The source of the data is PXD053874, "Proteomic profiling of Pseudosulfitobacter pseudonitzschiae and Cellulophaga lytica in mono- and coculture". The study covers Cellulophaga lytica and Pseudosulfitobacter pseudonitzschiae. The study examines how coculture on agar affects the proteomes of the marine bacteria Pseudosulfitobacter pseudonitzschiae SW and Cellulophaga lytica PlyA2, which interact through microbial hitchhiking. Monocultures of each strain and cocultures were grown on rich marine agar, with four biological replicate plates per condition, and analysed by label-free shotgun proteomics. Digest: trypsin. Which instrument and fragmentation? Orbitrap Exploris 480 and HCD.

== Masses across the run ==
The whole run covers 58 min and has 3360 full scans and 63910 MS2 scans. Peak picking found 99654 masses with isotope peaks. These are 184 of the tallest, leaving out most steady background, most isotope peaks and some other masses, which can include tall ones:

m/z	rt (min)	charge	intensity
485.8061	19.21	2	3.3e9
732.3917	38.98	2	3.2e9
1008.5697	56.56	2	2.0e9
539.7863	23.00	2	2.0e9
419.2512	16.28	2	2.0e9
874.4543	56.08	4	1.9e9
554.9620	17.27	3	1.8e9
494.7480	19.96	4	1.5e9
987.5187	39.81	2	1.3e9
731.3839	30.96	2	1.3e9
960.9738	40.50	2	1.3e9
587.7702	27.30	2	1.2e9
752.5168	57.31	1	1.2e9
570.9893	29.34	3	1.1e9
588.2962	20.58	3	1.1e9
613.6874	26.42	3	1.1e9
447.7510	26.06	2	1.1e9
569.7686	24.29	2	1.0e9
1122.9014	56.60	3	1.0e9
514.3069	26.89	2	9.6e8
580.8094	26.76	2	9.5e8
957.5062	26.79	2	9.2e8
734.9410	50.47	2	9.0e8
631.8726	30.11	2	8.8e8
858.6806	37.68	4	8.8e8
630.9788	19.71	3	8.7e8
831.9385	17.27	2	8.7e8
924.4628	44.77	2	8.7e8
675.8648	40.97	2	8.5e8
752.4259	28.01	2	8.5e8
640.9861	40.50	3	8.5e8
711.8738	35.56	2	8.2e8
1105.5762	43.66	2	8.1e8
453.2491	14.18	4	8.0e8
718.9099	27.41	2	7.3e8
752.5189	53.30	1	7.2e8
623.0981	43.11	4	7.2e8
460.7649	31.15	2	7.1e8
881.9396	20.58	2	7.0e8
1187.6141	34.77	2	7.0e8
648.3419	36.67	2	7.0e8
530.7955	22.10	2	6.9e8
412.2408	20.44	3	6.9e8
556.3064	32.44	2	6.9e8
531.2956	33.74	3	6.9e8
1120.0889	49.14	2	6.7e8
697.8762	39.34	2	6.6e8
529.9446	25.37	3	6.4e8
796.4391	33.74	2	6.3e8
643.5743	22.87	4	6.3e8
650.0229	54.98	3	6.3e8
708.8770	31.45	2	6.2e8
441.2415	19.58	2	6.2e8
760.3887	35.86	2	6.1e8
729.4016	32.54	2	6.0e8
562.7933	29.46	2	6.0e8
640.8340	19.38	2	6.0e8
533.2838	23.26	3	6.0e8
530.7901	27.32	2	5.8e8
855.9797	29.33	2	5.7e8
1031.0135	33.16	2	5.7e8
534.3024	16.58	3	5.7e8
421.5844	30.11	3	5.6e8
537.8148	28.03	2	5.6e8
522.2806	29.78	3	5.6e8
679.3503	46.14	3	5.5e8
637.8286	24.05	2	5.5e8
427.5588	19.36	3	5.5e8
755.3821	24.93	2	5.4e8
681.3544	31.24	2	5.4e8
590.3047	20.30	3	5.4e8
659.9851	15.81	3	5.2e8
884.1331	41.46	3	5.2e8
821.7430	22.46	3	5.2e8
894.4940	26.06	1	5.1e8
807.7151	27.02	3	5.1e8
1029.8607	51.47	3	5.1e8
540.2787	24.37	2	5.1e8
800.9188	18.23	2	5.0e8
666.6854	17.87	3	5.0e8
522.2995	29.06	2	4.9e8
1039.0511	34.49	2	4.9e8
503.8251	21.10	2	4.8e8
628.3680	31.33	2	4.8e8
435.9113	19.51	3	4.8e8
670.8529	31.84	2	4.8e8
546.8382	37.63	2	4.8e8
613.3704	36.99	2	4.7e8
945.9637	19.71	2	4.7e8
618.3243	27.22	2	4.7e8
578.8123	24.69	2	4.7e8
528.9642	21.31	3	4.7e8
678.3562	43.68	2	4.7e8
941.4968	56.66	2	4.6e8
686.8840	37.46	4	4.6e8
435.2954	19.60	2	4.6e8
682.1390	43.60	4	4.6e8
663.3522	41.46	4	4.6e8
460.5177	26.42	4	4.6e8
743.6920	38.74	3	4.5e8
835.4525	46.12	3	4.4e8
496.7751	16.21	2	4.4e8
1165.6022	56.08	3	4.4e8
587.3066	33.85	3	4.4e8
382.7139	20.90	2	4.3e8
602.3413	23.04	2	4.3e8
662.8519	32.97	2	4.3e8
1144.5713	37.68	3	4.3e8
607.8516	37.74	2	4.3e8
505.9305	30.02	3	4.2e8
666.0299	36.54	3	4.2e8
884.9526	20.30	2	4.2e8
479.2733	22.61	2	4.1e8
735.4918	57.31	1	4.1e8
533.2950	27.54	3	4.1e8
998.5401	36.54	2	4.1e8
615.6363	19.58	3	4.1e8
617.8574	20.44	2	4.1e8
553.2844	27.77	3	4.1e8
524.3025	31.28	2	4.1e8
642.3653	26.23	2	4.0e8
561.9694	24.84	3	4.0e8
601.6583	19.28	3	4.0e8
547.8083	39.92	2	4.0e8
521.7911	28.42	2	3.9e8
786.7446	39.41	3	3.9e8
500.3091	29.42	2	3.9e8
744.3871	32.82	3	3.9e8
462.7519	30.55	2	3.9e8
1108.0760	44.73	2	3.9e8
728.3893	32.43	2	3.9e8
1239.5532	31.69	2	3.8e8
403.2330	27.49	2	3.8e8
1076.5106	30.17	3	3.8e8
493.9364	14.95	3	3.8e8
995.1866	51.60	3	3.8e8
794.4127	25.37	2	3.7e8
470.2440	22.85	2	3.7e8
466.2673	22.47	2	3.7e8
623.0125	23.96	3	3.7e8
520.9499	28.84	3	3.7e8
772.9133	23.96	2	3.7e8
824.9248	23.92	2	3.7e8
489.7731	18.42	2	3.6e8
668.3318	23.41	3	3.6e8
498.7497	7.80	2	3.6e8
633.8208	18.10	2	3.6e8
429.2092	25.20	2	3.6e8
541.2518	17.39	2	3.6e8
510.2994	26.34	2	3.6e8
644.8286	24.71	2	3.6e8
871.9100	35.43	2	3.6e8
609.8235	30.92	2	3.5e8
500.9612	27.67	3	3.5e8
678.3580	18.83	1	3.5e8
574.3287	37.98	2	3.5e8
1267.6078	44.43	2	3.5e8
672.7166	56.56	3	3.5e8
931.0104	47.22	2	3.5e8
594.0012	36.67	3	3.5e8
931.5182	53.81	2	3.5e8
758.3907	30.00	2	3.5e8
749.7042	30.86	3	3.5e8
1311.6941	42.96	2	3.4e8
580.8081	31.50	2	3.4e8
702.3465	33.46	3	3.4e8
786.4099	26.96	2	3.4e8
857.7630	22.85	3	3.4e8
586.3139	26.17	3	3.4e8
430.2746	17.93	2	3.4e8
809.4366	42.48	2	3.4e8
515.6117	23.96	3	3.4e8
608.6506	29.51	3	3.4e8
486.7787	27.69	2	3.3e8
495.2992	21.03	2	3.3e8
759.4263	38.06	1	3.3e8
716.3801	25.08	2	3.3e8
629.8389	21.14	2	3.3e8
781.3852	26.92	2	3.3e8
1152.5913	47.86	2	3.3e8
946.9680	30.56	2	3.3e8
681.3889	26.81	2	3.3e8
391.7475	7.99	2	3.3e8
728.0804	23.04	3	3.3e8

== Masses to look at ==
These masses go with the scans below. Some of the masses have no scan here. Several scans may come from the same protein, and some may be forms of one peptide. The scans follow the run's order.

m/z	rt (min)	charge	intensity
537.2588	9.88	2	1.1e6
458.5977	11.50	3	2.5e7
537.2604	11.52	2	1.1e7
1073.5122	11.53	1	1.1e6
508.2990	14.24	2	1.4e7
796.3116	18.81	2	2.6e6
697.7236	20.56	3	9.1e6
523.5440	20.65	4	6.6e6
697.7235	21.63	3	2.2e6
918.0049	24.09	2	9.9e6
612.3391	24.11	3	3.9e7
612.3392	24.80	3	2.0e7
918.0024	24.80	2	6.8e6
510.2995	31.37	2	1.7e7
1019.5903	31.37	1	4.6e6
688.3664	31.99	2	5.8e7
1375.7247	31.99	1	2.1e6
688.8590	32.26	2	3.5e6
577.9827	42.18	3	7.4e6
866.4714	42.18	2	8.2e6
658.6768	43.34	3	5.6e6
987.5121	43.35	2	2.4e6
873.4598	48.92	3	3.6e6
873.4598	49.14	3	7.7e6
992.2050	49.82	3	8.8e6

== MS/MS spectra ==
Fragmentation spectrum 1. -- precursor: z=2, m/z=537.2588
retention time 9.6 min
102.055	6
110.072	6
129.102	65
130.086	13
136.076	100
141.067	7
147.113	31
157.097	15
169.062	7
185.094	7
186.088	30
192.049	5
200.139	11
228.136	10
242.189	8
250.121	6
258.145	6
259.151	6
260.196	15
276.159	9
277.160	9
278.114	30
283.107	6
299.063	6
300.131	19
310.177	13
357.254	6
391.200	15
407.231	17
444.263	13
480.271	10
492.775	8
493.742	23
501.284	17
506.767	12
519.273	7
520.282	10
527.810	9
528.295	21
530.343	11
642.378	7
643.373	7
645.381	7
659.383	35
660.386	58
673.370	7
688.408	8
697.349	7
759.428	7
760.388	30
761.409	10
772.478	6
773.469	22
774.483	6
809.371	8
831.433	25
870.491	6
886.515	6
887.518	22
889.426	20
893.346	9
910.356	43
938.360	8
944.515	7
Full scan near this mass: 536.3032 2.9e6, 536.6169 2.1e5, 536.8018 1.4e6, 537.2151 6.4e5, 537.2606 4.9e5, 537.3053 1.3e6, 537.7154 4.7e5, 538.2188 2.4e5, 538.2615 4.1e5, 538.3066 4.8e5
Annotated peaks:
y1	147.113
y2	260.196
y3	357.254
y7	760.388
y8	889.426
y9 2+	493.742
b2	185.094
y1-H2O	129.102
y1-NH3	130.086
a2	157.097
imm(E)	102.055
Top hit: SPESSDNPIK
Assignment confidence: very strong
Lower-ranked matches: none
Protein: Biopolymer transport protein ExbD/TolR (Celly_1828, F0RC17)
Apparently also in the isolation window: ANNIELNRK, 2+, precursor 536.30. Ions: b2 186.088, b3 300.131, y4 530.343, y5 659.383, y7 886.515

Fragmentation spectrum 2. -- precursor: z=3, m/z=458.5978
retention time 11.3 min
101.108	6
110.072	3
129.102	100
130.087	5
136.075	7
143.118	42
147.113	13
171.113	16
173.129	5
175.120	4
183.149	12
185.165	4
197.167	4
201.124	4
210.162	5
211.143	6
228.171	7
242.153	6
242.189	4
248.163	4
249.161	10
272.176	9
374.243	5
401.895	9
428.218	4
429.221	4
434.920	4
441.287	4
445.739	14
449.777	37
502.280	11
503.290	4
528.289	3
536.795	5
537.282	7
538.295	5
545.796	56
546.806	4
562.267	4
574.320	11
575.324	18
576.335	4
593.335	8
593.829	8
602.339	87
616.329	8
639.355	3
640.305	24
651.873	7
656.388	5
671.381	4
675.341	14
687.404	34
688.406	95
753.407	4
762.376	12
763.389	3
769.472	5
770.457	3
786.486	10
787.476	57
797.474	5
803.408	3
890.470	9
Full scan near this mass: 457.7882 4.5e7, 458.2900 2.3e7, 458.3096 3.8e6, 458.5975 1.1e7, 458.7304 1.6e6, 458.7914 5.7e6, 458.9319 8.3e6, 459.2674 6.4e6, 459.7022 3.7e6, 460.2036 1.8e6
Annotated peaks:
y1	147.113
y2	248.163
y6	762.376
y7	890.470
y7 2+	445.739
y8 2+	502.280
y9 2+	545.796
y10 2+	602.339
y10 3+	401.895
y11 2+	651.873
y11 3+	434.920
b2	171.113
y1-H2O	129.102
y1-NH3	130.087
y9-H2O 2+	536.795
y9-NH3 2+	537.282
y10-H2O 2+	593.335
y10-NH3 2+	593.829
a2	143.118
imm(K)	101.108
Top hit: AVISLKNDRETK
Assignment confidence: very strong
Lower-ranked matches: none
Protein: Biopolymer transport protein ExbD/TolR (Celly_1828, F0RC17)

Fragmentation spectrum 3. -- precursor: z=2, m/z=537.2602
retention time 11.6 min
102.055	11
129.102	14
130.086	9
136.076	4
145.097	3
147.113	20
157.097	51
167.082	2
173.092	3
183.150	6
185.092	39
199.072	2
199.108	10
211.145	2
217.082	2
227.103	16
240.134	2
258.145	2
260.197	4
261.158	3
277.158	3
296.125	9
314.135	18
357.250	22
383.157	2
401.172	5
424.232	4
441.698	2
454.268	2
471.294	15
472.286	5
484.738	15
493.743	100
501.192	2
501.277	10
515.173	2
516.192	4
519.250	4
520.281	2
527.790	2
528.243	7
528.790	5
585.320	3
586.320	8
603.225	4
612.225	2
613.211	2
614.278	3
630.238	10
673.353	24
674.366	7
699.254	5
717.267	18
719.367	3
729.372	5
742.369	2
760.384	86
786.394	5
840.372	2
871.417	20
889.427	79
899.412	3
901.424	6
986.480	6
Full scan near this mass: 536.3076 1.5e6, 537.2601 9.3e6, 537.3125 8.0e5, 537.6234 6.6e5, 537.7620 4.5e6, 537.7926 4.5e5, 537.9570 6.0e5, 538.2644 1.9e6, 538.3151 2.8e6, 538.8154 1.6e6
The same precursor as scan 1, but 2 min later. Recurring here: that scan's b2, y1, y2, y3, y7, y8 and y9 2+.
Annotated peaks:
y1	147.113
y2	260.197
y3	357.250
y4	471.294
y5	586.320
y6	673.353
y7	760.384
y8	889.427
y9	986.480
y9 2+	493.743
b2	185.092
b3	314.135
b6	603.225
b7	717.267
y1-H2O	129.102
y1-NH3	130.086
y4-NH3	454.268
y7-H2O	742.369
y8-H2O	871.417
y9-H2O 2+	484.738
b2-H2O	167.082
b3-H2O	296.125
b4-H2O	383.157
b7-H2O	699.254
a2	157.097
int(PI-CO)	183.150
int(ES-H2O)	199.072
int(PE-CO)	199.108
int(PI)	211.145
int(ES)	217.082
int(PE)	227.103
int(PESSD)	516.192
int(PESSDN)	630.238
imm(E)	102.055
Top hit: SPESSDNPIK
Assignment confidence: very strong
Lower-ranked matches: none
Protein: Biopolymer transport protein ExbD/TolR (Celly_1828, F0RC17)

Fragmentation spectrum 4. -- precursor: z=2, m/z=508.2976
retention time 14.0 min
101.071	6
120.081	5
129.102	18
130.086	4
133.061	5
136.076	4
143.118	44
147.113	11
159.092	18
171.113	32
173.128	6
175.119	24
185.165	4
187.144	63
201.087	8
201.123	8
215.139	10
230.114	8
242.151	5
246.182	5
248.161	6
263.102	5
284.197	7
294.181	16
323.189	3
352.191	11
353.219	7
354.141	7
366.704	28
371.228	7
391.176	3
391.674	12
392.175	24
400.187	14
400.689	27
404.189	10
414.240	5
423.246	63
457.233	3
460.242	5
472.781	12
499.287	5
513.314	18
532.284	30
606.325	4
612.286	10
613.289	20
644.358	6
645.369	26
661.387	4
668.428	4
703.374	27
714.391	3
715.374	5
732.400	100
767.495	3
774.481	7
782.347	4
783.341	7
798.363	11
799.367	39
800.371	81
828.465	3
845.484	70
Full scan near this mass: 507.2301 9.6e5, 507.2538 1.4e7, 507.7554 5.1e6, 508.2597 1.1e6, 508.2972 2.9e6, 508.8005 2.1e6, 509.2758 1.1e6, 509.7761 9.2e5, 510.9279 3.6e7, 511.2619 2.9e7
Compared with scan 2, the neutral mass is about 358.19 Da lighter. Recurring here: scan 2's b2. Moved by the same mass, divided by the ion's charge: that scan's y6 to 404.189 (y3 here), y7 to 532.284 (y4 here), y8 2+ to 323.189 (y5 2+ here), y9 2+ to 366.704 (y6 2+ here), y10 2+ to 423.246 (y7 2+ here).
Annotated peaks:
y1	175.119
y3	404.189
y4	532.284
y5	645.369
y5 2+	323.189
y6	732.400
y6 2+	366.704
y7	845.484
y7 2+	423.246
y8 2+	472.781
b2	171.113
b3	284.197
b4	371.228
y6-H2O	714.391
y6-NH3	715.374
y7-NH3	828.465
y7-H2O 2+	414.240
b4-H2O	353.219
a2	143.118
int(IS-CO)	173.128
int(IS)	201.123
Top hit: AVISLKNDR
Assignment confidence: very strong
Lower-ranked matches: none
Protein: Biopolymer transport protein ExbD/TolR (Celly_1828, F0RC17)

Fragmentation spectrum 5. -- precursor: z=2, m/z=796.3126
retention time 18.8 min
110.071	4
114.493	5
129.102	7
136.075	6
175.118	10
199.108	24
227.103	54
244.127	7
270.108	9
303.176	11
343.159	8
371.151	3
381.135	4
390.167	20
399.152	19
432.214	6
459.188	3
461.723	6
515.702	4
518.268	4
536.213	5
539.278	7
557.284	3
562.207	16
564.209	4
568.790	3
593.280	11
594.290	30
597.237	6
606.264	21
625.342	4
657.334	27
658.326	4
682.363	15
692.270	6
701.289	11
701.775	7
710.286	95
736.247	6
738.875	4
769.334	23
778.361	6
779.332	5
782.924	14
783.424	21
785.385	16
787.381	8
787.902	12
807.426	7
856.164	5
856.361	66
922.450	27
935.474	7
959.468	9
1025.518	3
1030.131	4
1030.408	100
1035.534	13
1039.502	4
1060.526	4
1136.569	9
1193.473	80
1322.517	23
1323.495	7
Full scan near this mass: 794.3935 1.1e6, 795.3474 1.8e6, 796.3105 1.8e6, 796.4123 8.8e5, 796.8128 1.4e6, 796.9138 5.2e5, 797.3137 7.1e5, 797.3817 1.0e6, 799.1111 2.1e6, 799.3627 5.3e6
Annotated peaks:
y1	175.118
y3	303.176
y4	432.214
y5	606.264
y6	769.334
y7	856.361
y8	1030.408
y8 2+	515.702
y9	1193.473
y9 2+	597.237
y10	1322.517
y11 2+	710.286
b3	270.108
b4	399.152
b5	562.207
b6	736.247
y11-H2O 2+	701.289
y11-NH3 2+	701.775
b4-H2O	381.135
int(PE-CO)	199.108
int(PE)	227.103
int(PEY)	390.167
int(PEYC[+71.0371])	564.209
imm(Y)	136.075
Top hit: GDPEYC[+71.0371]SYC[+71.0371]EGAR
Assignment confidence: strong
Lower-ranked matches: none
Protein: Biopolymer transport protein ExbD/TolR (Celly_1828, F0RC17)

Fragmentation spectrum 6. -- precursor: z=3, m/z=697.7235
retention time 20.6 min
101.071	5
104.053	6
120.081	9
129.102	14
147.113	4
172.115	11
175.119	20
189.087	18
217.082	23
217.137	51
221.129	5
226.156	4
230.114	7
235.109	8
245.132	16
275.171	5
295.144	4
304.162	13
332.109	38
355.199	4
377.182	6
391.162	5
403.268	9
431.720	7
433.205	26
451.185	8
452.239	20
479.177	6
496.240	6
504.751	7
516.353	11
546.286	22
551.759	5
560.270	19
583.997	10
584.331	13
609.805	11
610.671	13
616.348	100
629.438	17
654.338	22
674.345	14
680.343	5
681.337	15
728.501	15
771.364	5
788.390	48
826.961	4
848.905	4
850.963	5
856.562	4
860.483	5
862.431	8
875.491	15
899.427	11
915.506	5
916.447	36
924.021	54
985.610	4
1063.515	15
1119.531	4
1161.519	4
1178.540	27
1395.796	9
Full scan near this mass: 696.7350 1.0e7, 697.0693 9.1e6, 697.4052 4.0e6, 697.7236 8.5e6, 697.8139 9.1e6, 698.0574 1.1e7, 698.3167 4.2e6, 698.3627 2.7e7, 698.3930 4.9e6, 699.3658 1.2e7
Annotated peaks:
y1	147.113
y2	275.171
y3	403.268
y4	516.353
y5	629.438
y6	728.501
y7	856.562
y8	985.610
y12	1395.796
y14 2+	826.961
y15 2+	875.491
y15 3+	583.997
y16 2+	924.021
y16 3+	616.348
b2	245.132
y1-H2O	129.102
y16-NH3 2+	915.506
a2	217.137
int(PKE)	355.199
imm(Q)	101.071
imm(M)	104.053
y15 3+ isotope	584.331
Top hit: MLPPKEPPTDEQVILKQK
Assignment confidence: very strong
Lower-ranked matches: none
Protein: Biopolymer transport protein ExbD/TolR (Celly_1828, F0RC17)
Apparently also in the isolation window: SEDFQNQIEER, 2+, precursor 697.81. Ions: y1 175.119, b2 217.082, y2 304.162, b3 332.109, y3 433.205, b4 479.177, y4 546.286, y5 674.345, y6 788.390, y7 916.447, y8 1063.515, y9 1178.540

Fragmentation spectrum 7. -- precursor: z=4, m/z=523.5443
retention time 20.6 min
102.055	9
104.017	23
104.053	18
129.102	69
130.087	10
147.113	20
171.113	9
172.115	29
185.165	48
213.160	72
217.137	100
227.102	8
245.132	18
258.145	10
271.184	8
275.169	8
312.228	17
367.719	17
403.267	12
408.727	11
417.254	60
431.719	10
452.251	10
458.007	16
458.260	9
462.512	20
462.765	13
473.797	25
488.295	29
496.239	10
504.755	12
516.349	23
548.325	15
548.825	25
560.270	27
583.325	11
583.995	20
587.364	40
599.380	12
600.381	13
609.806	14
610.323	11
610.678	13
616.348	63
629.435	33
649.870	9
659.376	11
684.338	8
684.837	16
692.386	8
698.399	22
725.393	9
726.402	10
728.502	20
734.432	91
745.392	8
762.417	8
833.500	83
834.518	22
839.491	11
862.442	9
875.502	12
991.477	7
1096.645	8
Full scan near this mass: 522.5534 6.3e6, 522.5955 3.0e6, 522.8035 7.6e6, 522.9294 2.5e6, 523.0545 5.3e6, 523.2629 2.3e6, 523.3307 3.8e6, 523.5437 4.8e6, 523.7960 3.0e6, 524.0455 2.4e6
Same neutral mass as scan 6, at another charge and at about the same time. Recurring here: that scan's y1, y2, y3, y4, y5, y6, y15 3+ and y16 3+.
Annotated peaks:
y1	147.113
y2	275.169
y3	403.267
y4	516.349
y5	629.435
y6	728.502
y11 2+	649.870
y12 2+	698.399
y15 3+	583.995
y16 3+	616.348
y16 4+	462.512
b2	245.132
y1-H2O	129.102
y1-NH3	130.087
y2-NH3	258.145
a2	217.137
int(PPKE)	452.251
imm(E)	102.055
imm(M)	104.053
y16 4+ isotope	462.765
Top hit: MLPPKEPPTDEQVILKQK
Assignment confidence: very strong
Lower-ranked matches: none
Protein: Biopolymer transport protein ExbD/TolR (Celly_1828, F0RC17)
Apparently also in the isolation window: VLVFVANKR, 2+, precursor 523.33. Ions: b2 213.160, b3 312.228, y3 417.254, y4 488.295, y5 587.364, y6 734.432, y7 833.500

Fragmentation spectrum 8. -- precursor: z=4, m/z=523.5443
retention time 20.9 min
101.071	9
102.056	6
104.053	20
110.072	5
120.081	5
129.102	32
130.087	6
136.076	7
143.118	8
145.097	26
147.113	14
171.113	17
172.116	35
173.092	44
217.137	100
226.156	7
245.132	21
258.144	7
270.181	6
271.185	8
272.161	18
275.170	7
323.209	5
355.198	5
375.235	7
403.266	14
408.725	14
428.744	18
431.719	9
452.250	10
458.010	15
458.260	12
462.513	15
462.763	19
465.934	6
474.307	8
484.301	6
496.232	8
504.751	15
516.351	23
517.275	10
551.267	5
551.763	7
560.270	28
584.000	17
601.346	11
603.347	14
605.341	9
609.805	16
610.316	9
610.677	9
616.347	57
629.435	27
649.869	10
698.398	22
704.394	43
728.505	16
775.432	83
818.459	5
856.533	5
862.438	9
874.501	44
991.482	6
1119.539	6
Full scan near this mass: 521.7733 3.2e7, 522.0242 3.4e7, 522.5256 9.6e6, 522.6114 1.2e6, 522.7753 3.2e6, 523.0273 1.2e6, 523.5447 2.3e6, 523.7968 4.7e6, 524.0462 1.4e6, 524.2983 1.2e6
Same precursor as scan 7 and at about the same time. Shared peaks include scan 7's y4, y5, y6, y11 2+, y12 2+, y15 3+, y16 3+ and y16 4+.
Annotated peaks:
y1	147.113
y2	275.170
y3	403.266
y4	516.351
y5	629.435
y6	728.505
y10 2+	601.346
y11 2+	649.869
y12 2+	698.398
y12 3+	465.934
y15 3+	584.000
y16 3+	616.347
y16 4+	462.513
b2	245.132
y1-H2O	129.102
y1-NH3	130.087
y2-NH3	258.144
y8-H2O 2+	484.301
y14-NH3 2+	818.459
a2	217.137
int(PK)	226.156
int(PPK)	323.209
int(PKE)	355.198
int(PPKE)	452.250
imm(Q)	101.071
imm(E)	102.056
imm(M)	104.053
y16 4+ isotope	462.763
Top hit: MLPPKEPPTDEQVILKQK
Assignment confidence: very strong
Lower-ranked matches: none
Protein: Biopolymer transport protein ExbD/TolR (Celly_1828, F0RC17)

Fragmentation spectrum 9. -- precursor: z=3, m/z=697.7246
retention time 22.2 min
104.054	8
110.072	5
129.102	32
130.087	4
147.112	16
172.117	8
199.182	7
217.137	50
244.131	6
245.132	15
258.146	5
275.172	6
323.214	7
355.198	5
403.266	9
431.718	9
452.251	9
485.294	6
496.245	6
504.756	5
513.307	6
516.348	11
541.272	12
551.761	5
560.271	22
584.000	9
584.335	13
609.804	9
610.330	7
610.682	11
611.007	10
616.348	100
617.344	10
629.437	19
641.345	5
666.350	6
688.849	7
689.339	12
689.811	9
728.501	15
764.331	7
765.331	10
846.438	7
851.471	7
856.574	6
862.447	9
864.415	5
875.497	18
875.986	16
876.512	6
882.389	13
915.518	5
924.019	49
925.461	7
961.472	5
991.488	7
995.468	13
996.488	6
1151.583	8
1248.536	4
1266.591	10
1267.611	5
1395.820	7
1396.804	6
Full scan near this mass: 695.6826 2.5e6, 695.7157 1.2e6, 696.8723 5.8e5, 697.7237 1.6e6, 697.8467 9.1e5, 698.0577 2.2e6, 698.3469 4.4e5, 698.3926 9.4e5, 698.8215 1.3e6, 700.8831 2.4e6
The same precursor as scan 6, but 2 min later. Shared peaks include that scan's y4, y5, y6, y7, y15 2+, y15 3+, y16 2+ and y16 3+.
Annotated peaks:
y1	147.112
y2	275.172
y3	403.266
y4	516.348
y5	629.437
y6	728.501
y7	856.574
y15 2+	875.497
y15 3+	584.000
y16 2+	924.019
y16 3+	616.348
b2	245.132
y1-H2O	129.102
y1-NH3	130.087
y2-NH3	258.146
y11-NH3 2+	641.345
y16-NH3 2+	915.518
a2	217.137
int(PKE)	355.198
int(PPKE)	452.251
imm(M)	104.054
y15 3+ isotope	584.335
Top hit: MLPPKEPPTDEQVILKQK
Assignment confidence: very strong
Lower-ranked matches: none
Protein: Biopolymer transport protein ExbD/TolR (Celly_1828, F0RC17)

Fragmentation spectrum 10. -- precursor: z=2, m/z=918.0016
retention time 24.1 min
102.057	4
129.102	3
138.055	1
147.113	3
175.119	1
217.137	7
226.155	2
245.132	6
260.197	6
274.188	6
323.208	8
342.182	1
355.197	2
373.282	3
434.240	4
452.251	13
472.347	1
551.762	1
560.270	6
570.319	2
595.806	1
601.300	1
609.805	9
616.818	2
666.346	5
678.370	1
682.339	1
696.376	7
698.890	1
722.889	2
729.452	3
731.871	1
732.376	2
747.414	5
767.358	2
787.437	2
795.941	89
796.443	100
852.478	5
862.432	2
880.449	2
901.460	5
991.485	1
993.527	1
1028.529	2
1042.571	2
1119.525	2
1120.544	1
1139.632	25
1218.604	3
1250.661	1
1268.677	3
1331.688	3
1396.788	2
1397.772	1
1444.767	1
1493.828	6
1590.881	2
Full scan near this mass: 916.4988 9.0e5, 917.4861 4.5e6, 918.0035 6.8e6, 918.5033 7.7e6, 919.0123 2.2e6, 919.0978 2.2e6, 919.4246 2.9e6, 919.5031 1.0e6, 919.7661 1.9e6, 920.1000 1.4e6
Compared with scan 7, the neutral mass is about 256.16 Da lighter. Shared peaks include scan 7's b2 and y1. Shifted by that mass, divided by the ion's charge: that scan's y4 to 260.197 (y2 here), y5 to 373.282 (y3 here), y6 to 472.347 (y4 here), y12 2+ to 570.319 (y10 2+ here).
Annotated peaks:
y1	147.113
y2	260.197
y3	373.282
y4	472.347
y6	729.452
y9	1042.571
y10	1139.632
y10 2+	570.319
y11	1268.677
y12 2+	698.890
y13	1493.828
y13 2+	747.414
y14	1590.881
y14 2+	795.941
y15 2+	852.478
b2	245.132
b3	342.182
b6	696.376
b12 2+	682.339
b13 2+	731.871
y1-H2O	129.102
y11-H2O	1250.661
y14-NH3 2+	787.437
b6-H2O	678.370
a2	217.137
int(PK)	226.155
int(PPK)	323.208
int(PKE)	355.197
int(PPKE)	452.251
b13 2+ isotope	732.376
y14 2+ isotope	796.443
Top hit: MLPPKEPPTDEQVILK
Assignment confidence: very strong
Lower-ranked matches: none
Protein: Biopolymer transport protein ExbD/TolR (Celly_1828, F0RC17)

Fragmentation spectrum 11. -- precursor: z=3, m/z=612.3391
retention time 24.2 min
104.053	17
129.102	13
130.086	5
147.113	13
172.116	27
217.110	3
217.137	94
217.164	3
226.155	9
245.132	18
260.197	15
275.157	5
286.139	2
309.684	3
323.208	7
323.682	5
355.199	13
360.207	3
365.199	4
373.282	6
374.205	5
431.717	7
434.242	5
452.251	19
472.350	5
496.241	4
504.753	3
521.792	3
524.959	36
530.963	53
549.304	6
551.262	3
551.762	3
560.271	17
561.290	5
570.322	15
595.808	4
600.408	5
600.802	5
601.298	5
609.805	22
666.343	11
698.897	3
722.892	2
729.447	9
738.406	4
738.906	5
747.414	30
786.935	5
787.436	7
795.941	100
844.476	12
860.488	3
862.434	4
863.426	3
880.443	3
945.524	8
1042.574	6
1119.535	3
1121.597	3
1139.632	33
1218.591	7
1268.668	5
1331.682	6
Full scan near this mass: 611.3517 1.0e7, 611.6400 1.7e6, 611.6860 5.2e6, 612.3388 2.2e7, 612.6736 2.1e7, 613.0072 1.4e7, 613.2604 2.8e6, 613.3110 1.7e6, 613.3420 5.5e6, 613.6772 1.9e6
The same neutral mass as scan 10, at another charge and at about the same time. Shared peaks include scan 10's y4, y6, y9, y10, y10 2+, y11, y13 2+ and y14 2+.
Annotated peaks:
y1	147.113
y2	260.197
y3	373.282
y4	472.350
y5	600.408
y6	729.447
y7	844.476
y8	945.524
y9	1042.574
y9 2+	521.792
y10	1139.632
y10 2+	570.322
y11	1268.668
y13 2+	747.414
y14 2+	795.941
y14 3+	530.963
b2	245.132
y1-H2O	129.102
y1-NH3	130.086
y13-H2O 2+	738.406
y13-NH3 2+	738.906
y14-H2O 2+	786.935
a2	217.137
int(PK)	226.155
int(PPK)	323.208
int(PKE)	355.199
int(PPKE)	452.251
int(PPKEP)	549.304
imm(M)	104.053
y14-H2O 2+ isotope	787.436
Top hit: MLPPKEPPTDEQVILK
Assignment confidence: very strong
Lower-ranked matches: none
Protein: Biopolymer transport protein ExbD/TolR (Celly_1828, F0RC17)

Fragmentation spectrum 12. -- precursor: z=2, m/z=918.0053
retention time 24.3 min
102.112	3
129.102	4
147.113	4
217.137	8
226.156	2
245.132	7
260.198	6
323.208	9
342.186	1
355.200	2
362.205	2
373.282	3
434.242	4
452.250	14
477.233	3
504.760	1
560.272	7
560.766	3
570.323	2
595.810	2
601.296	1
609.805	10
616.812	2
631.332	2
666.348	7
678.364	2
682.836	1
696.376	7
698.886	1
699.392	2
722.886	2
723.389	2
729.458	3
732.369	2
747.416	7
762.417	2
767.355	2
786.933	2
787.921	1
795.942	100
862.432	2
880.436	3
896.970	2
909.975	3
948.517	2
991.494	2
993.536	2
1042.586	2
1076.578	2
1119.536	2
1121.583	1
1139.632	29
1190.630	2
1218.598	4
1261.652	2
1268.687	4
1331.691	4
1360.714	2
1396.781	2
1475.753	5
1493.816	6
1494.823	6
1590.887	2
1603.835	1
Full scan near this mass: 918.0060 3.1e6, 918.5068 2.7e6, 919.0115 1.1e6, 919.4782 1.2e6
The same neutral mass as scan 11, in a different charge state and at about the same time. The peaks in common include that scan's y3, y6, y9, y10, y10 2+, y11, y13 2+ and y14 2+.
Annotated peaks:
y1	147.113
y2	260.198
y3	373.282
y6	729.458
y9	1042.586
y10	1139.632
y10 2+	570.323
y11	1268.687
y12	1396.781
y12 2+	698.886
y13	1493.816
y13 2+	747.416
y14	1590.887
y14 2+	795.942
b2	245.132
b3	342.186
b6	696.376
y1-H2O	129.102
y14-H2O 2+	786.933
b6-H2O	678.364
a2	217.137
int(PK)	226.156
int(PPK)	323.208
int(PKE)	355.200
int(PPKE)	452.250
y12 2+ isotope	699.392
y13 isotope	1494.823
Top hit: MLPPKEPPTDEQVILK
Assignment confidence: very strong
Lower-ranked matches: none
Protein: Biopolymer transport protein ExbD/TolR (Celly_1828, F0RC17)

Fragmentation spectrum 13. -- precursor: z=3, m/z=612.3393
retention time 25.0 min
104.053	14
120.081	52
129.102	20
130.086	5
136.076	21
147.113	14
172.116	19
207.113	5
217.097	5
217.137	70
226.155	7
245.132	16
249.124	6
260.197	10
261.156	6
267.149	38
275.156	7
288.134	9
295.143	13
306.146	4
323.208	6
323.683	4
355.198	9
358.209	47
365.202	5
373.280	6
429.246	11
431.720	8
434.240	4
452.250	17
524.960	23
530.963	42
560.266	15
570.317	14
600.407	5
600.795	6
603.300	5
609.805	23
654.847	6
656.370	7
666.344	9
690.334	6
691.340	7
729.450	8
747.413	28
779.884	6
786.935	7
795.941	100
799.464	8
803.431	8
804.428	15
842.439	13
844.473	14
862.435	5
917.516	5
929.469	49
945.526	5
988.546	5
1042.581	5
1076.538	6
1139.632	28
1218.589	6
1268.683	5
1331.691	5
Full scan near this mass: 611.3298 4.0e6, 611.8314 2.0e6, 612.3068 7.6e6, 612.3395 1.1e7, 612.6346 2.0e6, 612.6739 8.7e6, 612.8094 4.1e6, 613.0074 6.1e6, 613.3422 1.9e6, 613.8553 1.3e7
Same neutral mass as scan 12, in a different charge state. The peaks in common include that scan's y3, y6, y9, y10, y10 2+, y11, y13 2+ and y14 2+.
Annotated peaks:
y1	147.113
y2	260.197
y3	373.280
y5	600.407
y6	729.450
y7	844.473
y8	945.526
y9	1042.581
y10	1139.632
y10 2+	570.317
y11	1268.683
y13 2+	747.413
y14 2+	795.941
y14 3+	530.963
b2	245.132
y1-H2O	129.102
y1-NH3	130.086
y14-H2O 2+	786.935
a2	217.137
int(PPK)	323.208
int(PKE)	355.198
int(PPKE)	452.250
imm(M)	104.053
Top hit: MLPPKEPPTDEQVILK
Assignment confidence: very strong
Lower-ranked matches: none
Protein: Biopolymer transport protein ExbD/TolR (Celly_1828, F0RC17)
Apparently also in the isolation window: FFSGENLAPGGK, 2+, precursor 612.31. Ions: y3 261.156, b2 295.143, y4 358.209, y5 429.246, y7 656.370, y9 842.439, y10 929.469, y11 1076.538

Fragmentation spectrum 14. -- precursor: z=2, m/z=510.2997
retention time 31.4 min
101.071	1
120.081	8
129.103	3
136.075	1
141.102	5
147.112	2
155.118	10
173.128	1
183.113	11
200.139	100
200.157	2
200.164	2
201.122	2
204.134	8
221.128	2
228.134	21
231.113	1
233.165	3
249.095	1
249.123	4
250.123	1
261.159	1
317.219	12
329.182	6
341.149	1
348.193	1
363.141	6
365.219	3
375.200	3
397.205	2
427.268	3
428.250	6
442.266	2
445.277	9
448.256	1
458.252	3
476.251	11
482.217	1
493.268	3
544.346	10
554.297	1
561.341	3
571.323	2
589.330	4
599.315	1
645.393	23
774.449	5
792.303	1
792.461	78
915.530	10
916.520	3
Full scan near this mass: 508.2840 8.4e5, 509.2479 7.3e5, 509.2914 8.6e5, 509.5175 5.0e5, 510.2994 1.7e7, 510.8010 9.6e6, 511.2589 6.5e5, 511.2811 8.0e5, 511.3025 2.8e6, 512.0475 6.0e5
Annotated peaks:
y1	147.112
y2	204.134
y3	317.219
y4	445.277
y5	544.346
y6	645.393
y7	792.461
b2	228.134
b3	375.200
b4	476.251
y1-H2O	129.103
y4-H2O	427.268
y4-NH3	428.250
y7-H2O	774.449
a2	200.139
a4	448.256
int(TV-CO)	173.128
int(TV-H2O)	183.113
int(TV)	201.122
int(FT-CO)	221.128
int(FT-H2O)	231.113
int(IF-CO)	233.165
int(FT)	249.123
int(IF)	261.159
int(TVQ)	329.182
int(FTV)	348.193
int(TVQI)	442.266
imm(Q)	101.071
imm(F)	120.081
Top hit: NIFTVQIGK
Assignment confidence: very strong
Lower-ranked matches: none
Protein: Biopolymer transport protein ExbD/TolR (Celly_1828, F0RC17)

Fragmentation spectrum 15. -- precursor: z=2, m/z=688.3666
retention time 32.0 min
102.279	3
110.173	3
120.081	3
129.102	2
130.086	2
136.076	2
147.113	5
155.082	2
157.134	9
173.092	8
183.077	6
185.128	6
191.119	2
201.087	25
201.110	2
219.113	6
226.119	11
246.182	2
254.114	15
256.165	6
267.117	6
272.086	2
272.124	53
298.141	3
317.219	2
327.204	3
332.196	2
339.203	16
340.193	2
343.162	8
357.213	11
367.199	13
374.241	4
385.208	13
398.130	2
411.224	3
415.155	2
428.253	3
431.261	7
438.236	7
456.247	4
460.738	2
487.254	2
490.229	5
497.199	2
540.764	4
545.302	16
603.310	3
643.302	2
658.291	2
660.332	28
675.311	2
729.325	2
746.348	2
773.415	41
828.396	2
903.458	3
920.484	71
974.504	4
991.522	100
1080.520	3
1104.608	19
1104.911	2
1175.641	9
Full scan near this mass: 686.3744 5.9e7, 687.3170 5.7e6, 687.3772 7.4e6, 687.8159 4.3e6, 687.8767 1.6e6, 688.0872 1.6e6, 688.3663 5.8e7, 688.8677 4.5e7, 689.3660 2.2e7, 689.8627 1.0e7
Annotated peaks:
y1	147.113
y2	246.182
y3	317.219
y4	374.241
y5	431.261
y6	545.302
y7	660.332
y8	773.415
y9	920.484
y10	991.522
y11	1104.608
y12	1175.641
b2	201.087
b3	272.124
b4	385.208
b5	456.247
b6	603.310
y1-H2O	129.102
y1-NH3	130.086
y4-NH3	357.213
y7-NH3	643.302
y9-NH3	903.458
y10-NH3	974.504
y10-H2O 2+	487.254
b2-H2O	183.077
b3-H2O	254.114
b4-H2O	367.199
b5-H2O	438.236
a2	173.092
a5	428.253
int(AI-CO)	157.134
int(AI)	185.128
int(AF-CO)	191.119
int(AF)	219.113
int(AAI)	256.165
int(AAIA)	327.204
int(IAF)	332.196
int(LDN)	343.162
int(FLDN)	490.229
imm(F)	120.081
Top hit: EAAIAFLDNGGAVK
Assignment confidence: very strong
Lower-ranked matches: none
Protein: Biopolymer transport protein ExbD/TolR (Celly_1828, F0RC17)

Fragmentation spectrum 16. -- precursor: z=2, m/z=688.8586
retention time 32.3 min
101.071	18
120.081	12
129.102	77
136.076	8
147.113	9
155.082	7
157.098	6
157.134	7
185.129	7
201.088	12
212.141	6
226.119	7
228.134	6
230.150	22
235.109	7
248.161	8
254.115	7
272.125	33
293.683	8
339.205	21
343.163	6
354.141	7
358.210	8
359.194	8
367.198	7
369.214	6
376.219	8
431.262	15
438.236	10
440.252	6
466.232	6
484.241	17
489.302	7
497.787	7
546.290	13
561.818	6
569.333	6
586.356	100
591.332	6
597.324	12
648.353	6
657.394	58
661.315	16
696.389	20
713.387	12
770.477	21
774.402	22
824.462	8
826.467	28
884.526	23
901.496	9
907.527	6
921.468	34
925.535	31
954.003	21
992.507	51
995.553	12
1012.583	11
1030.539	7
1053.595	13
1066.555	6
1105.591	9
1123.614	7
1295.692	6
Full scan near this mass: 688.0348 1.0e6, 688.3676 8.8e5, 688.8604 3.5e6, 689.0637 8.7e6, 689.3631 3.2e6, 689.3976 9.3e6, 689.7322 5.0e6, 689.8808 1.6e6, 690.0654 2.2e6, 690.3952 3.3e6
Against scan 15, this peptide measures about 0.98 Da heavier. Recurring here: scan 15's b2, b3, y1 and y5. Moved by the same mass: that scan's y6 to 546.290, y7 to 661.315, y8 to 774.402, y9 to 921.468, y10 to 992.507.
Annotated peaks:
y1	147.113
y5	431.262
y6	546.290
y7	661.315
y8	774.402
y9	921.468
y10	992.507
y11	1105.591
b2	201.088
b3	272.125
y1-H2O	129.102
b3-H2O	254.115
b4-H2O	367.198
b5-H2O	438.236
int(GAV)	228.134
imm(F)	120.081
Top hit: EAAIAFLDN(+0.98)GGAVK
Assignment confidence: very strong
Lower-ranked matches: none
Protein: Biopolymer transport protein ExbD/TolR (Celly_1828, F0RC17)

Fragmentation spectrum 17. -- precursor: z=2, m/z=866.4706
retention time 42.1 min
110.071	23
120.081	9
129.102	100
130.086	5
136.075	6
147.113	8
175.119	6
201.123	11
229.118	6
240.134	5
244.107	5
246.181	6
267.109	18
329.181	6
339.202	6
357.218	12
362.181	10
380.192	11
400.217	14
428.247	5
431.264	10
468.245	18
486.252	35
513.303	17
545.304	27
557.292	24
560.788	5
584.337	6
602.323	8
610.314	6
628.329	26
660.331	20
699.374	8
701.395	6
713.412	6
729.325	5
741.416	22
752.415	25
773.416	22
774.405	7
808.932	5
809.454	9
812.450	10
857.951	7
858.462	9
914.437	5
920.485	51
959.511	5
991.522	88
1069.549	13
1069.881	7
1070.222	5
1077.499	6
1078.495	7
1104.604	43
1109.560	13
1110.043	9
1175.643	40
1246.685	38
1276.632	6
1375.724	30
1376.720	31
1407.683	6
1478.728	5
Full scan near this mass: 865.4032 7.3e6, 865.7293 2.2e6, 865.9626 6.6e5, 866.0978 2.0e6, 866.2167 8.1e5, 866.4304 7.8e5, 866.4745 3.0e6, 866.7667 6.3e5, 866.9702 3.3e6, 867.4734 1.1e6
Compared with scan 15, the neutral mass is about 356.21 Da heavier. The peaks in common include scan 15's y5, y6, y7, y8, y9, y10, y11 and y12. Moved by the same mass: that scan's b2 to 557.292 (b5 here), b3 to 628.329 (b6 here), b4 to 741.416 (b7 here), b5 to 812.450 (b8 here), b6 to 959.511 (b9 here).
Annotated peaks:
y1	147.113
y2	246.181
y5	431.264
y6	545.304
y7	660.331
y8	773.416
y9	920.485
y10	991.522
y11	1104.604
y12	1175.643
y13	1246.685
y14	1375.724
y15 2+	752.415
b2	229.118
b3	357.218
b4	486.252
b5	557.292
b6	628.329
b7	741.416
b8	812.450
b9	959.511
y1-H2O	129.102
y1-NH3	130.086
b3-H2O	339.202
b4-H2O	468.245
b6-H2O	610.314
a2	201.123
precursor-NH3 2+	857.951
int(KEA)	329.181
int(KEAA)	400.217
imm(F)	120.081
y14 isotope	1376.720
Top hit: DLKEAAIAFLDNGGAVK
Assignment confidence: very strong
Lower-ranked matches: none
Protein: Biopolymer transport protein ExbD/TolR (Celly_1828, F0RC17)

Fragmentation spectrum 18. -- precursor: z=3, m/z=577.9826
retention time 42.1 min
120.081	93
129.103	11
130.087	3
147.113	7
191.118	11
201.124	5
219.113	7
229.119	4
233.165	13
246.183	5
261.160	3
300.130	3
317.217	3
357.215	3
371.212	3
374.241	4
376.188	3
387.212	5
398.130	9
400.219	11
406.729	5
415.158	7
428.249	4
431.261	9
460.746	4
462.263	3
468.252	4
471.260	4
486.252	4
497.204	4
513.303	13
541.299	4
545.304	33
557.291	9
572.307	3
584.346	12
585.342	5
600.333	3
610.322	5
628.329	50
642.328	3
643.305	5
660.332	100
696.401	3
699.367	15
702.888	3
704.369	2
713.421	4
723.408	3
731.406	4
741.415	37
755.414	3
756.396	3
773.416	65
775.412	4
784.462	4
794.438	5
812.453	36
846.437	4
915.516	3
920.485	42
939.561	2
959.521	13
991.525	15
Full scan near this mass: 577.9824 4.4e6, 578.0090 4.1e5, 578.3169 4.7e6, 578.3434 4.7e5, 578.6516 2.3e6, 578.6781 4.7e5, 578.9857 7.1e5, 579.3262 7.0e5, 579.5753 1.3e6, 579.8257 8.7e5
The same neutral mass as scan 17, in a different charge state and at about the same time. The peaks in common include scan 17's y1, y2, y5, y6, y7, y8, y9 and y10.
Annotated peaks:
y1	147.113
y2	246.183
y3	317.217
y4	374.241
y5	431.261
y6	545.304
y7	660.332
y8	773.416
y8 2+	387.212
y9	920.485
y9 2+	460.746
y10	991.525
b2	229.119
b3	357.215
b4	486.252
b5	557.291
b6	628.329
b7	741.415
b7 2+	371.212
b8	812.453
b8 2+	406.729
b9	959.521
y1-H2O	129.103
y1-NH3	130.087
y7-H2O	642.328
y7-NH3	643.305
y8-H2O	755.414
y8-NH3	756.396
b4-H2O	468.252
b6-H2O	610.322
b7-H2O	723.408
b8-H2O	794.438
b9-H2O 2+	471.260
b14-H2O 2+	699.367
a2	201.124
a6	600.333
a7	713.421
a8	784.462
precursor-NH3 3+	572.307
int(AF-CO)	191.118
int(AF)	219.113
int(FL-CO)	233.165
int(FL)	261.160
int(NGGA)	300.130
int(FLD)	376.188
int(KEAA)	400.219
imm(F)	120.081
Top hit: DLKEAAIAFLDNGGAVK
Assignment confidence: very strong
Lower-ranked matches: none
Protein: Biopolymer transport protein ExbD/TolR (Celly_1828, F0RC17)

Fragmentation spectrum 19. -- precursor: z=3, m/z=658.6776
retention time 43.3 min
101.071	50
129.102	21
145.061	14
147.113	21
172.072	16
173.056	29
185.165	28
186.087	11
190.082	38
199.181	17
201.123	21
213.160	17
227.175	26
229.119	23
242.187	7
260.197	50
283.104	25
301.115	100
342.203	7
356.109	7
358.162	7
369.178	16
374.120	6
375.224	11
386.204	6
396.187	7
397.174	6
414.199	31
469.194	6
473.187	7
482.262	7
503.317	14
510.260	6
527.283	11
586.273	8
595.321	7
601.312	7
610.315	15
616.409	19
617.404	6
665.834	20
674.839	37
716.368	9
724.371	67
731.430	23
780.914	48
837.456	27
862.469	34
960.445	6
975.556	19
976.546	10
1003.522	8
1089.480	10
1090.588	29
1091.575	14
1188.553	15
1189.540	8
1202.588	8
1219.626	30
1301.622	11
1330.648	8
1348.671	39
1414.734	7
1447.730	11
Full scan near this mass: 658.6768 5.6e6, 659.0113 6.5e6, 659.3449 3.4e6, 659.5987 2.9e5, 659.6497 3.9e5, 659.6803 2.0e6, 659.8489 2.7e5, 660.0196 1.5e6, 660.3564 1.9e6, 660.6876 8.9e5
Annotated peaks:
y1	147.113
y2	260.197
y3	375.224
y4	503.317
y5	616.409
y6	731.430
y7	862.469
y8	975.556
y9	1090.588
y10	1219.626
y10 2+	610.315
y11	1348.671
y11 2+	674.839
y12	1447.730
y12 2+	724.371
y13 2+	780.914
y14 2+	837.456
b2	173.056
b3	301.115
b4	414.199
b5	527.283
y1-H2O	129.102
y2-H2O	242.187
y10-NH3	1202.588
y10-H2O 2+	601.312
y11-H2O	1330.648
y11-H2O 2+	665.834
b3-H2O	283.104
b4-H2O	396.187
b4-NH3	397.174
b5-NH3	510.260
a2	145.061
a4	386.204
int(LV-CO)	185.165
int(GQ)	186.087
int(LL-CO)	199.181
int(VE-CO)	201.123
int(LV)	213.160
int(LL)	227.175
int(VE)	229.119
int(LVE)	342.203
int(EED-H2O)	356.109
int(VEE)	358.162
int(EED)	374.120
int(VEED)	473.187
imm(Q)	101.071
Top hit: DGQLLVEEDLMDLKDLK
Assignment confidence: very strong
Lower-ranked matches: none
Protein: Biopolymer transport protein ExbD/TolR (Celly_1828, F0RC17)

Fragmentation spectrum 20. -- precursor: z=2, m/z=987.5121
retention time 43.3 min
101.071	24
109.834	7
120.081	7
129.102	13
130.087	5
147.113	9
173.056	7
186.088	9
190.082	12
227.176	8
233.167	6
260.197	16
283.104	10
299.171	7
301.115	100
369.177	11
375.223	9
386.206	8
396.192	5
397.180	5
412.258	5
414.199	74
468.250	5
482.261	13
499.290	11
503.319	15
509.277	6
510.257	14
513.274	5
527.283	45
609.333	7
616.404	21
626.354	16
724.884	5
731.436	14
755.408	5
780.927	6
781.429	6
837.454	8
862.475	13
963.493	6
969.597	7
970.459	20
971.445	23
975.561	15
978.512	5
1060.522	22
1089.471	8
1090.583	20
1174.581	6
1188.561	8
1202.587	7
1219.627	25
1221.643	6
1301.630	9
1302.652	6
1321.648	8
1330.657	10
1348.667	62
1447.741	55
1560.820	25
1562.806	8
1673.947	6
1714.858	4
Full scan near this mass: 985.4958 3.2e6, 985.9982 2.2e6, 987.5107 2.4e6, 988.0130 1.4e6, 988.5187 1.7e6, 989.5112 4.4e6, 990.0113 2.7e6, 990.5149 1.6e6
The same neutral mass as scan 19, at another charge and at about the same time. Shared peaks include that scan's y6, y7, y8, y9, y10, y11, y12 and y14 2+.
Annotated peaks:
y1	147.113
y2	260.197
y3	375.223
y4	503.319
y5	616.404
y6	731.436
y7	862.475
y8	975.561
y9	1090.583
y10	1219.627
y11	1348.667
y12	1447.741
y13	1560.820
y14 2+	837.454
b2	173.056
b3	301.115
b4	414.199
b5	527.283
b6	626.354
y1-H2O	129.102
y1-NH3	130.087
y10-NH3	1202.587
y11-H2O	1330.657
b3-H2O	283.104
b4-H2O	396.192
b5-H2O	509.277
b5-NH3	510.257
a4	386.206
a5	499.290
precursor-H2O 2+	978.512
int(GQ)	186.088
int(LL)	227.176
int(GQL)	299.171
int(GQLL)	412.258
imm(Q)	101.071
Top hit: DGQLLVEEDLMDLKDLK
Assignment confidence: very strong
Lower-ranked matches: none
Protein: Biopolymer transport protein ExbD/TolR (Celly_1828, F0RC17)

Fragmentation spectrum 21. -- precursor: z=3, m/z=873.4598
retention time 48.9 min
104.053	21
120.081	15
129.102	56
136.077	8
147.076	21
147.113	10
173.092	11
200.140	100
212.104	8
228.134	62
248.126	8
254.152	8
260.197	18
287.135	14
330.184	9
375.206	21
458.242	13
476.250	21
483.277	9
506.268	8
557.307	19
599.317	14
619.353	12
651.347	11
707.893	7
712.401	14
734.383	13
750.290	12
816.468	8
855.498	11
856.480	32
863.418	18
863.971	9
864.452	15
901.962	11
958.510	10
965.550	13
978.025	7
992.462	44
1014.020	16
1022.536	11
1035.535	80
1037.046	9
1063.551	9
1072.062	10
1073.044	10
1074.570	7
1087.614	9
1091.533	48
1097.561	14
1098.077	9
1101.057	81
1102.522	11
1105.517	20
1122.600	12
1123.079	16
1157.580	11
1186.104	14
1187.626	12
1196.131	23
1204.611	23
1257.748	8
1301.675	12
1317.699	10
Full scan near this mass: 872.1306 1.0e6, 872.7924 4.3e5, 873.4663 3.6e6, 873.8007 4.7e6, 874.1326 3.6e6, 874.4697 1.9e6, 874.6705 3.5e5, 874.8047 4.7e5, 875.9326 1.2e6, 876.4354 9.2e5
Against scan 14, this peptide measures about 1598.77 Da heavier. The peaks in common include that scan's b2, b3, b4 and y1.
Annotated peaks:
y1	147.113
y2	260.197
y4	506.268
y5	619.353
y6	734.383
y7	863.418
y8	992.462
y9	1091.533
y10	1204.611
y11	1317.699
y16 2+	901.962
y17 2+	958.510
y18 2+	1022.536
y19 2+	1072.062
y21 2+	1196.131
b2	228.134
b3	375.206
b4	476.250
b7	816.468
b12	1301.675
b12 2+	651.347
b13 2+	707.893
b20 2+	1122.600
y1-H2O	129.102
y15-H2O 2+	864.452
y18-NH3 2+	1014.020
y19-NH3 2+	1063.551
y21-NH3 2+	1187.626
b4-H2O	458.242
b5-H2O	557.307
a2	200.140
imm(M)	104.053
imm(F)	120.081
Top hit: NIFTVQIGKDGQLLVEEDLMDLK
Assignment confidence: strong
Lower-ranked matches: none
Protein: Biopolymer transport protein ExbD/TolR (Celly_1828, F0RC17)

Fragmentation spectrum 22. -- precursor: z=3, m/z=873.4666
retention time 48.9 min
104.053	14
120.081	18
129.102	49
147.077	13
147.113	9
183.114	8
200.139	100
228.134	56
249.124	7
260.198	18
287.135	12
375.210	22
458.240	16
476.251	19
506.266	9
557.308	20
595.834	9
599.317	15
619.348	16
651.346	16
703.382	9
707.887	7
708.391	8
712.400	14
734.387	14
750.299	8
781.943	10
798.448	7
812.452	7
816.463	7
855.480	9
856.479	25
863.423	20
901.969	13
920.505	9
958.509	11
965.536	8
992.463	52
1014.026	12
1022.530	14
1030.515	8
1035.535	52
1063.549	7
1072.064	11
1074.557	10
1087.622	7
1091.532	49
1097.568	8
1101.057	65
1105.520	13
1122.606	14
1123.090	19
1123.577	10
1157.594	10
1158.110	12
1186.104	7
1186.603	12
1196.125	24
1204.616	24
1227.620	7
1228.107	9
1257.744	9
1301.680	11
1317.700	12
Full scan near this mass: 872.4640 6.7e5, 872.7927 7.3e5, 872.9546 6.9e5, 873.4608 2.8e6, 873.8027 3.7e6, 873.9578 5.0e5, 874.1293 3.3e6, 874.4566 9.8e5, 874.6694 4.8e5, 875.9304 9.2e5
Same precursor as scan 21 and at about the same time. The peaks in common include that scan's y9, y10, y11, y16 2+, y17 2+, y18 2+, y19 2+ and y21 2+.
Annotated peaks:
y1	147.113
y2	260.198
y4	506.266
y5	619.348
y6	734.387
y7	863.423
y8	992.463
y9	1091.532
y10	1204.616
y11	1317.700
y16 2+	901.969
y17 2+	958.509
y18 2+	1022.530
y19 2+	1072.064
y20 2+	1122.606
y21 2+	1196.125
b2	228.134
b4	476.251
b6	703.382
b7	816.463
b12	1301.680
b12 2+	651.346
b13 2+	707.887
y1-H2O	129.102
y10-H2O	1186.603
y18-NH3 2+	1014.026
y19-NH3 2+	1063.549
b4-H2O	458.240
b5-H2O	557.308
b7-H2O	798.448
b8-H2O	855.480
b22-H2O 2+	1227.620
a2	200.139
int(FT)	249.124
imm(M)	104.053
imm(F)	120.081
b13 2+ isotope	708.391
Top hit: NIFTVQIGKDGQLLVEEDLMDLK
Assignment confidence: very strong
Lower-ranked matches: none
Protein: Biopolymer transport protein ExbD/TolR (Celly_1828, F0RC17)

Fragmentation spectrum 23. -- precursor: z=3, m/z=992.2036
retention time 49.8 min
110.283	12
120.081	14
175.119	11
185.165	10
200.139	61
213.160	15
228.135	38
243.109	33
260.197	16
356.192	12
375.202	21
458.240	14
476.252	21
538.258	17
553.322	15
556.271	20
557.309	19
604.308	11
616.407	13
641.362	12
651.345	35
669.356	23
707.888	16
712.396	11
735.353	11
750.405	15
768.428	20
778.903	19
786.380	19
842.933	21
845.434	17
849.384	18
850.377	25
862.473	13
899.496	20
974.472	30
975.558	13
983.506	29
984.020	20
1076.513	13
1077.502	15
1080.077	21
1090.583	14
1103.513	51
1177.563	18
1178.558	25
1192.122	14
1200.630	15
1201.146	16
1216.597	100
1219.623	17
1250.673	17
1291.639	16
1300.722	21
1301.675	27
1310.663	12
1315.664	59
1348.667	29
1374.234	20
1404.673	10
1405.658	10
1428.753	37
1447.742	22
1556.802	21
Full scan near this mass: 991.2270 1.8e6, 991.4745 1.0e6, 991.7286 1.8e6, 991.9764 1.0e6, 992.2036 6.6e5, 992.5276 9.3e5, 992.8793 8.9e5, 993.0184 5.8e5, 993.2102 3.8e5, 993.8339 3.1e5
Compared with scan 22, this peptide measures about 356.21 Da heavier. Recurring here: scan 22's b2, b4, b12, b12 2+, b13 2+ and y2. Moved by the same mass: scan 22's y4 to 862.473 (y7 here), y5 to 975.558 (y8 here), y6 to 1090.583 (y9 here), y7 to 1219.623 (y10 here), y8 to 1348.667 (y11 here).
Annotated peaks:
y2	260.197
y5	616.407
y7	862.473
y8	975.558
y9	1090.583
y10	1219.623
y11	1348.667
y12	1447.742
y19 2+	1080.077
y21 2+	1200.630
y24 2+	1374.234
b2	228.135
b3	375.202
b4	476.252
b12	1301.675
b12 2+	651.345
b13 2+	707.888
y7-NH3	845.434
y21-NH3 2+	1192.122
b4-H2O	458.240
b5-H2O	557.309
a2	200.139
imm(F)	120.081
Top hit: NIFTVQIGKDGQLLVEEDLMDLKDLK
Assignment confidence: very strong
Lower-ranked matches: none
Protein: Biopolymer transport protein ExbD/TolR (Celly_1828, F0RC17)

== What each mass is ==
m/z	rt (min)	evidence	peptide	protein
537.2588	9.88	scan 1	SPESSDNPIK	Biopolymer transport protein ExbD/TolR (F0RC17)
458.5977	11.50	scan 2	AVISLKNDRETK	Biopolymer transport protein ExbD/TolR (F0RC17)
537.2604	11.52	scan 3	SPESSDNPIK	Biopolymer transport protein ExbD/TolR (F0RC17)
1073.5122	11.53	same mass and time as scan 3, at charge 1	SPESSDNPIK	Biopolymer transport protein ExbD/TolR (F0RC17)
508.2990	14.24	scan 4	AVISLKNDR	Biopolymer transport protein ExbD/TolR (F0RC17)
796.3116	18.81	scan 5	GDPEYC[+71.0371]SYC[+71.0371]EGAR	Biopolymer transport protein ExbD/TolR (F0RC17)
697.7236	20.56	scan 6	MLPPKEPPTDEQVILKQK	Biopolymer transport protein ExbD/TolR (F0RC17)
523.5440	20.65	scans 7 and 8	MLPPKEPPTDEQVILKQK	Biopolymer transport protein ExbD/TolR (F0RC17)
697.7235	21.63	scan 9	MLPPKEPPTDEQVILKQK	Biopolymer transport protein ExbD/TolR (F0RC17)
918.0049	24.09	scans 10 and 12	MLPPKEPPTDEQVILK	Biopolymer transport protein ExbD/TolR (F0RC17)
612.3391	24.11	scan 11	MLPPKEPPTDEQVILK	Biopolymer transport protein ExbD/TolR (F0RC17)
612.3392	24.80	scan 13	MLPPKEPPTDEQVILK	Biopolymer transport protein ExbD/TolR (F0RC17)
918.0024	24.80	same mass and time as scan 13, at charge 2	MLPPKEPPTDEQVILK	Biopolymer transport protein ExbD/TolR (F0RC17)
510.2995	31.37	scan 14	NIFTVQIGK	Biopolymer transport protein ExbD/TolR (F0RC17)
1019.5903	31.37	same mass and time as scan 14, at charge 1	NIFTVQIGK	Biopolymer transport protein ExbD/TolR (F0RC17)
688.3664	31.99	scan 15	EAAIAFLDNGGAVK	Biopolymer transport protein ExbD/TolR (F0RC17)
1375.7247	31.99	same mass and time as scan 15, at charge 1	EAAIAFLDNGGAVK	Biopolymer transport protein ExbD/TolR (F0RC17)
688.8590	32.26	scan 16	EAAIAFLDN(+0.98)GGAVK	Biopolymer transport protein ExbD/TolR (F0RC17)
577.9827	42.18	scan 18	DLKEAAIAFLDNGGAVK	Biopolymer transport protein ExbD/TolR (F0RC17)
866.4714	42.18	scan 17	DLKEAAIAFLDNGGAVK	Biopolymer transport protein ExbD/TolR (F0RC17)
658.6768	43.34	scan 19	DGQLLVEEDLMDLKDLK	Biopolymer transport protein ExbD/TolR (F0RC17)
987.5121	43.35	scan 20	DGQLLVEEDLMDLKDLK	Biopolymer transport protein ExbD/TolR (F0RC17)
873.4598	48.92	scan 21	NIFTVQIGKDGQLLVEEDLMDLK	Biopolymer transport protein ExbD/TolR (F0RC17)
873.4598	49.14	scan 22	NIFTVQIGKDGQLLVEEDLMDLK	Biopolymer transport protein ExbD/TolR (F0RC17)
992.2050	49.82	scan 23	NIFTVQIGKDGQLLVEEDLMDLKDLK	Biopolymer transport protein ExbD/TolR (F0RC17)

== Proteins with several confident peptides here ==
- Scans 1, 2, 3, 4, 5, 6, 7, 8, 9, 10, 11, 12, 13, 14, 15, 16, 17, 18, 19, 20, 21, 22 and 23: 12 peptides of Biopolymer transport protein ExbD/TolR (Celly_1828, F0RC17). These scans cover residues 41-133 of its 208 residues.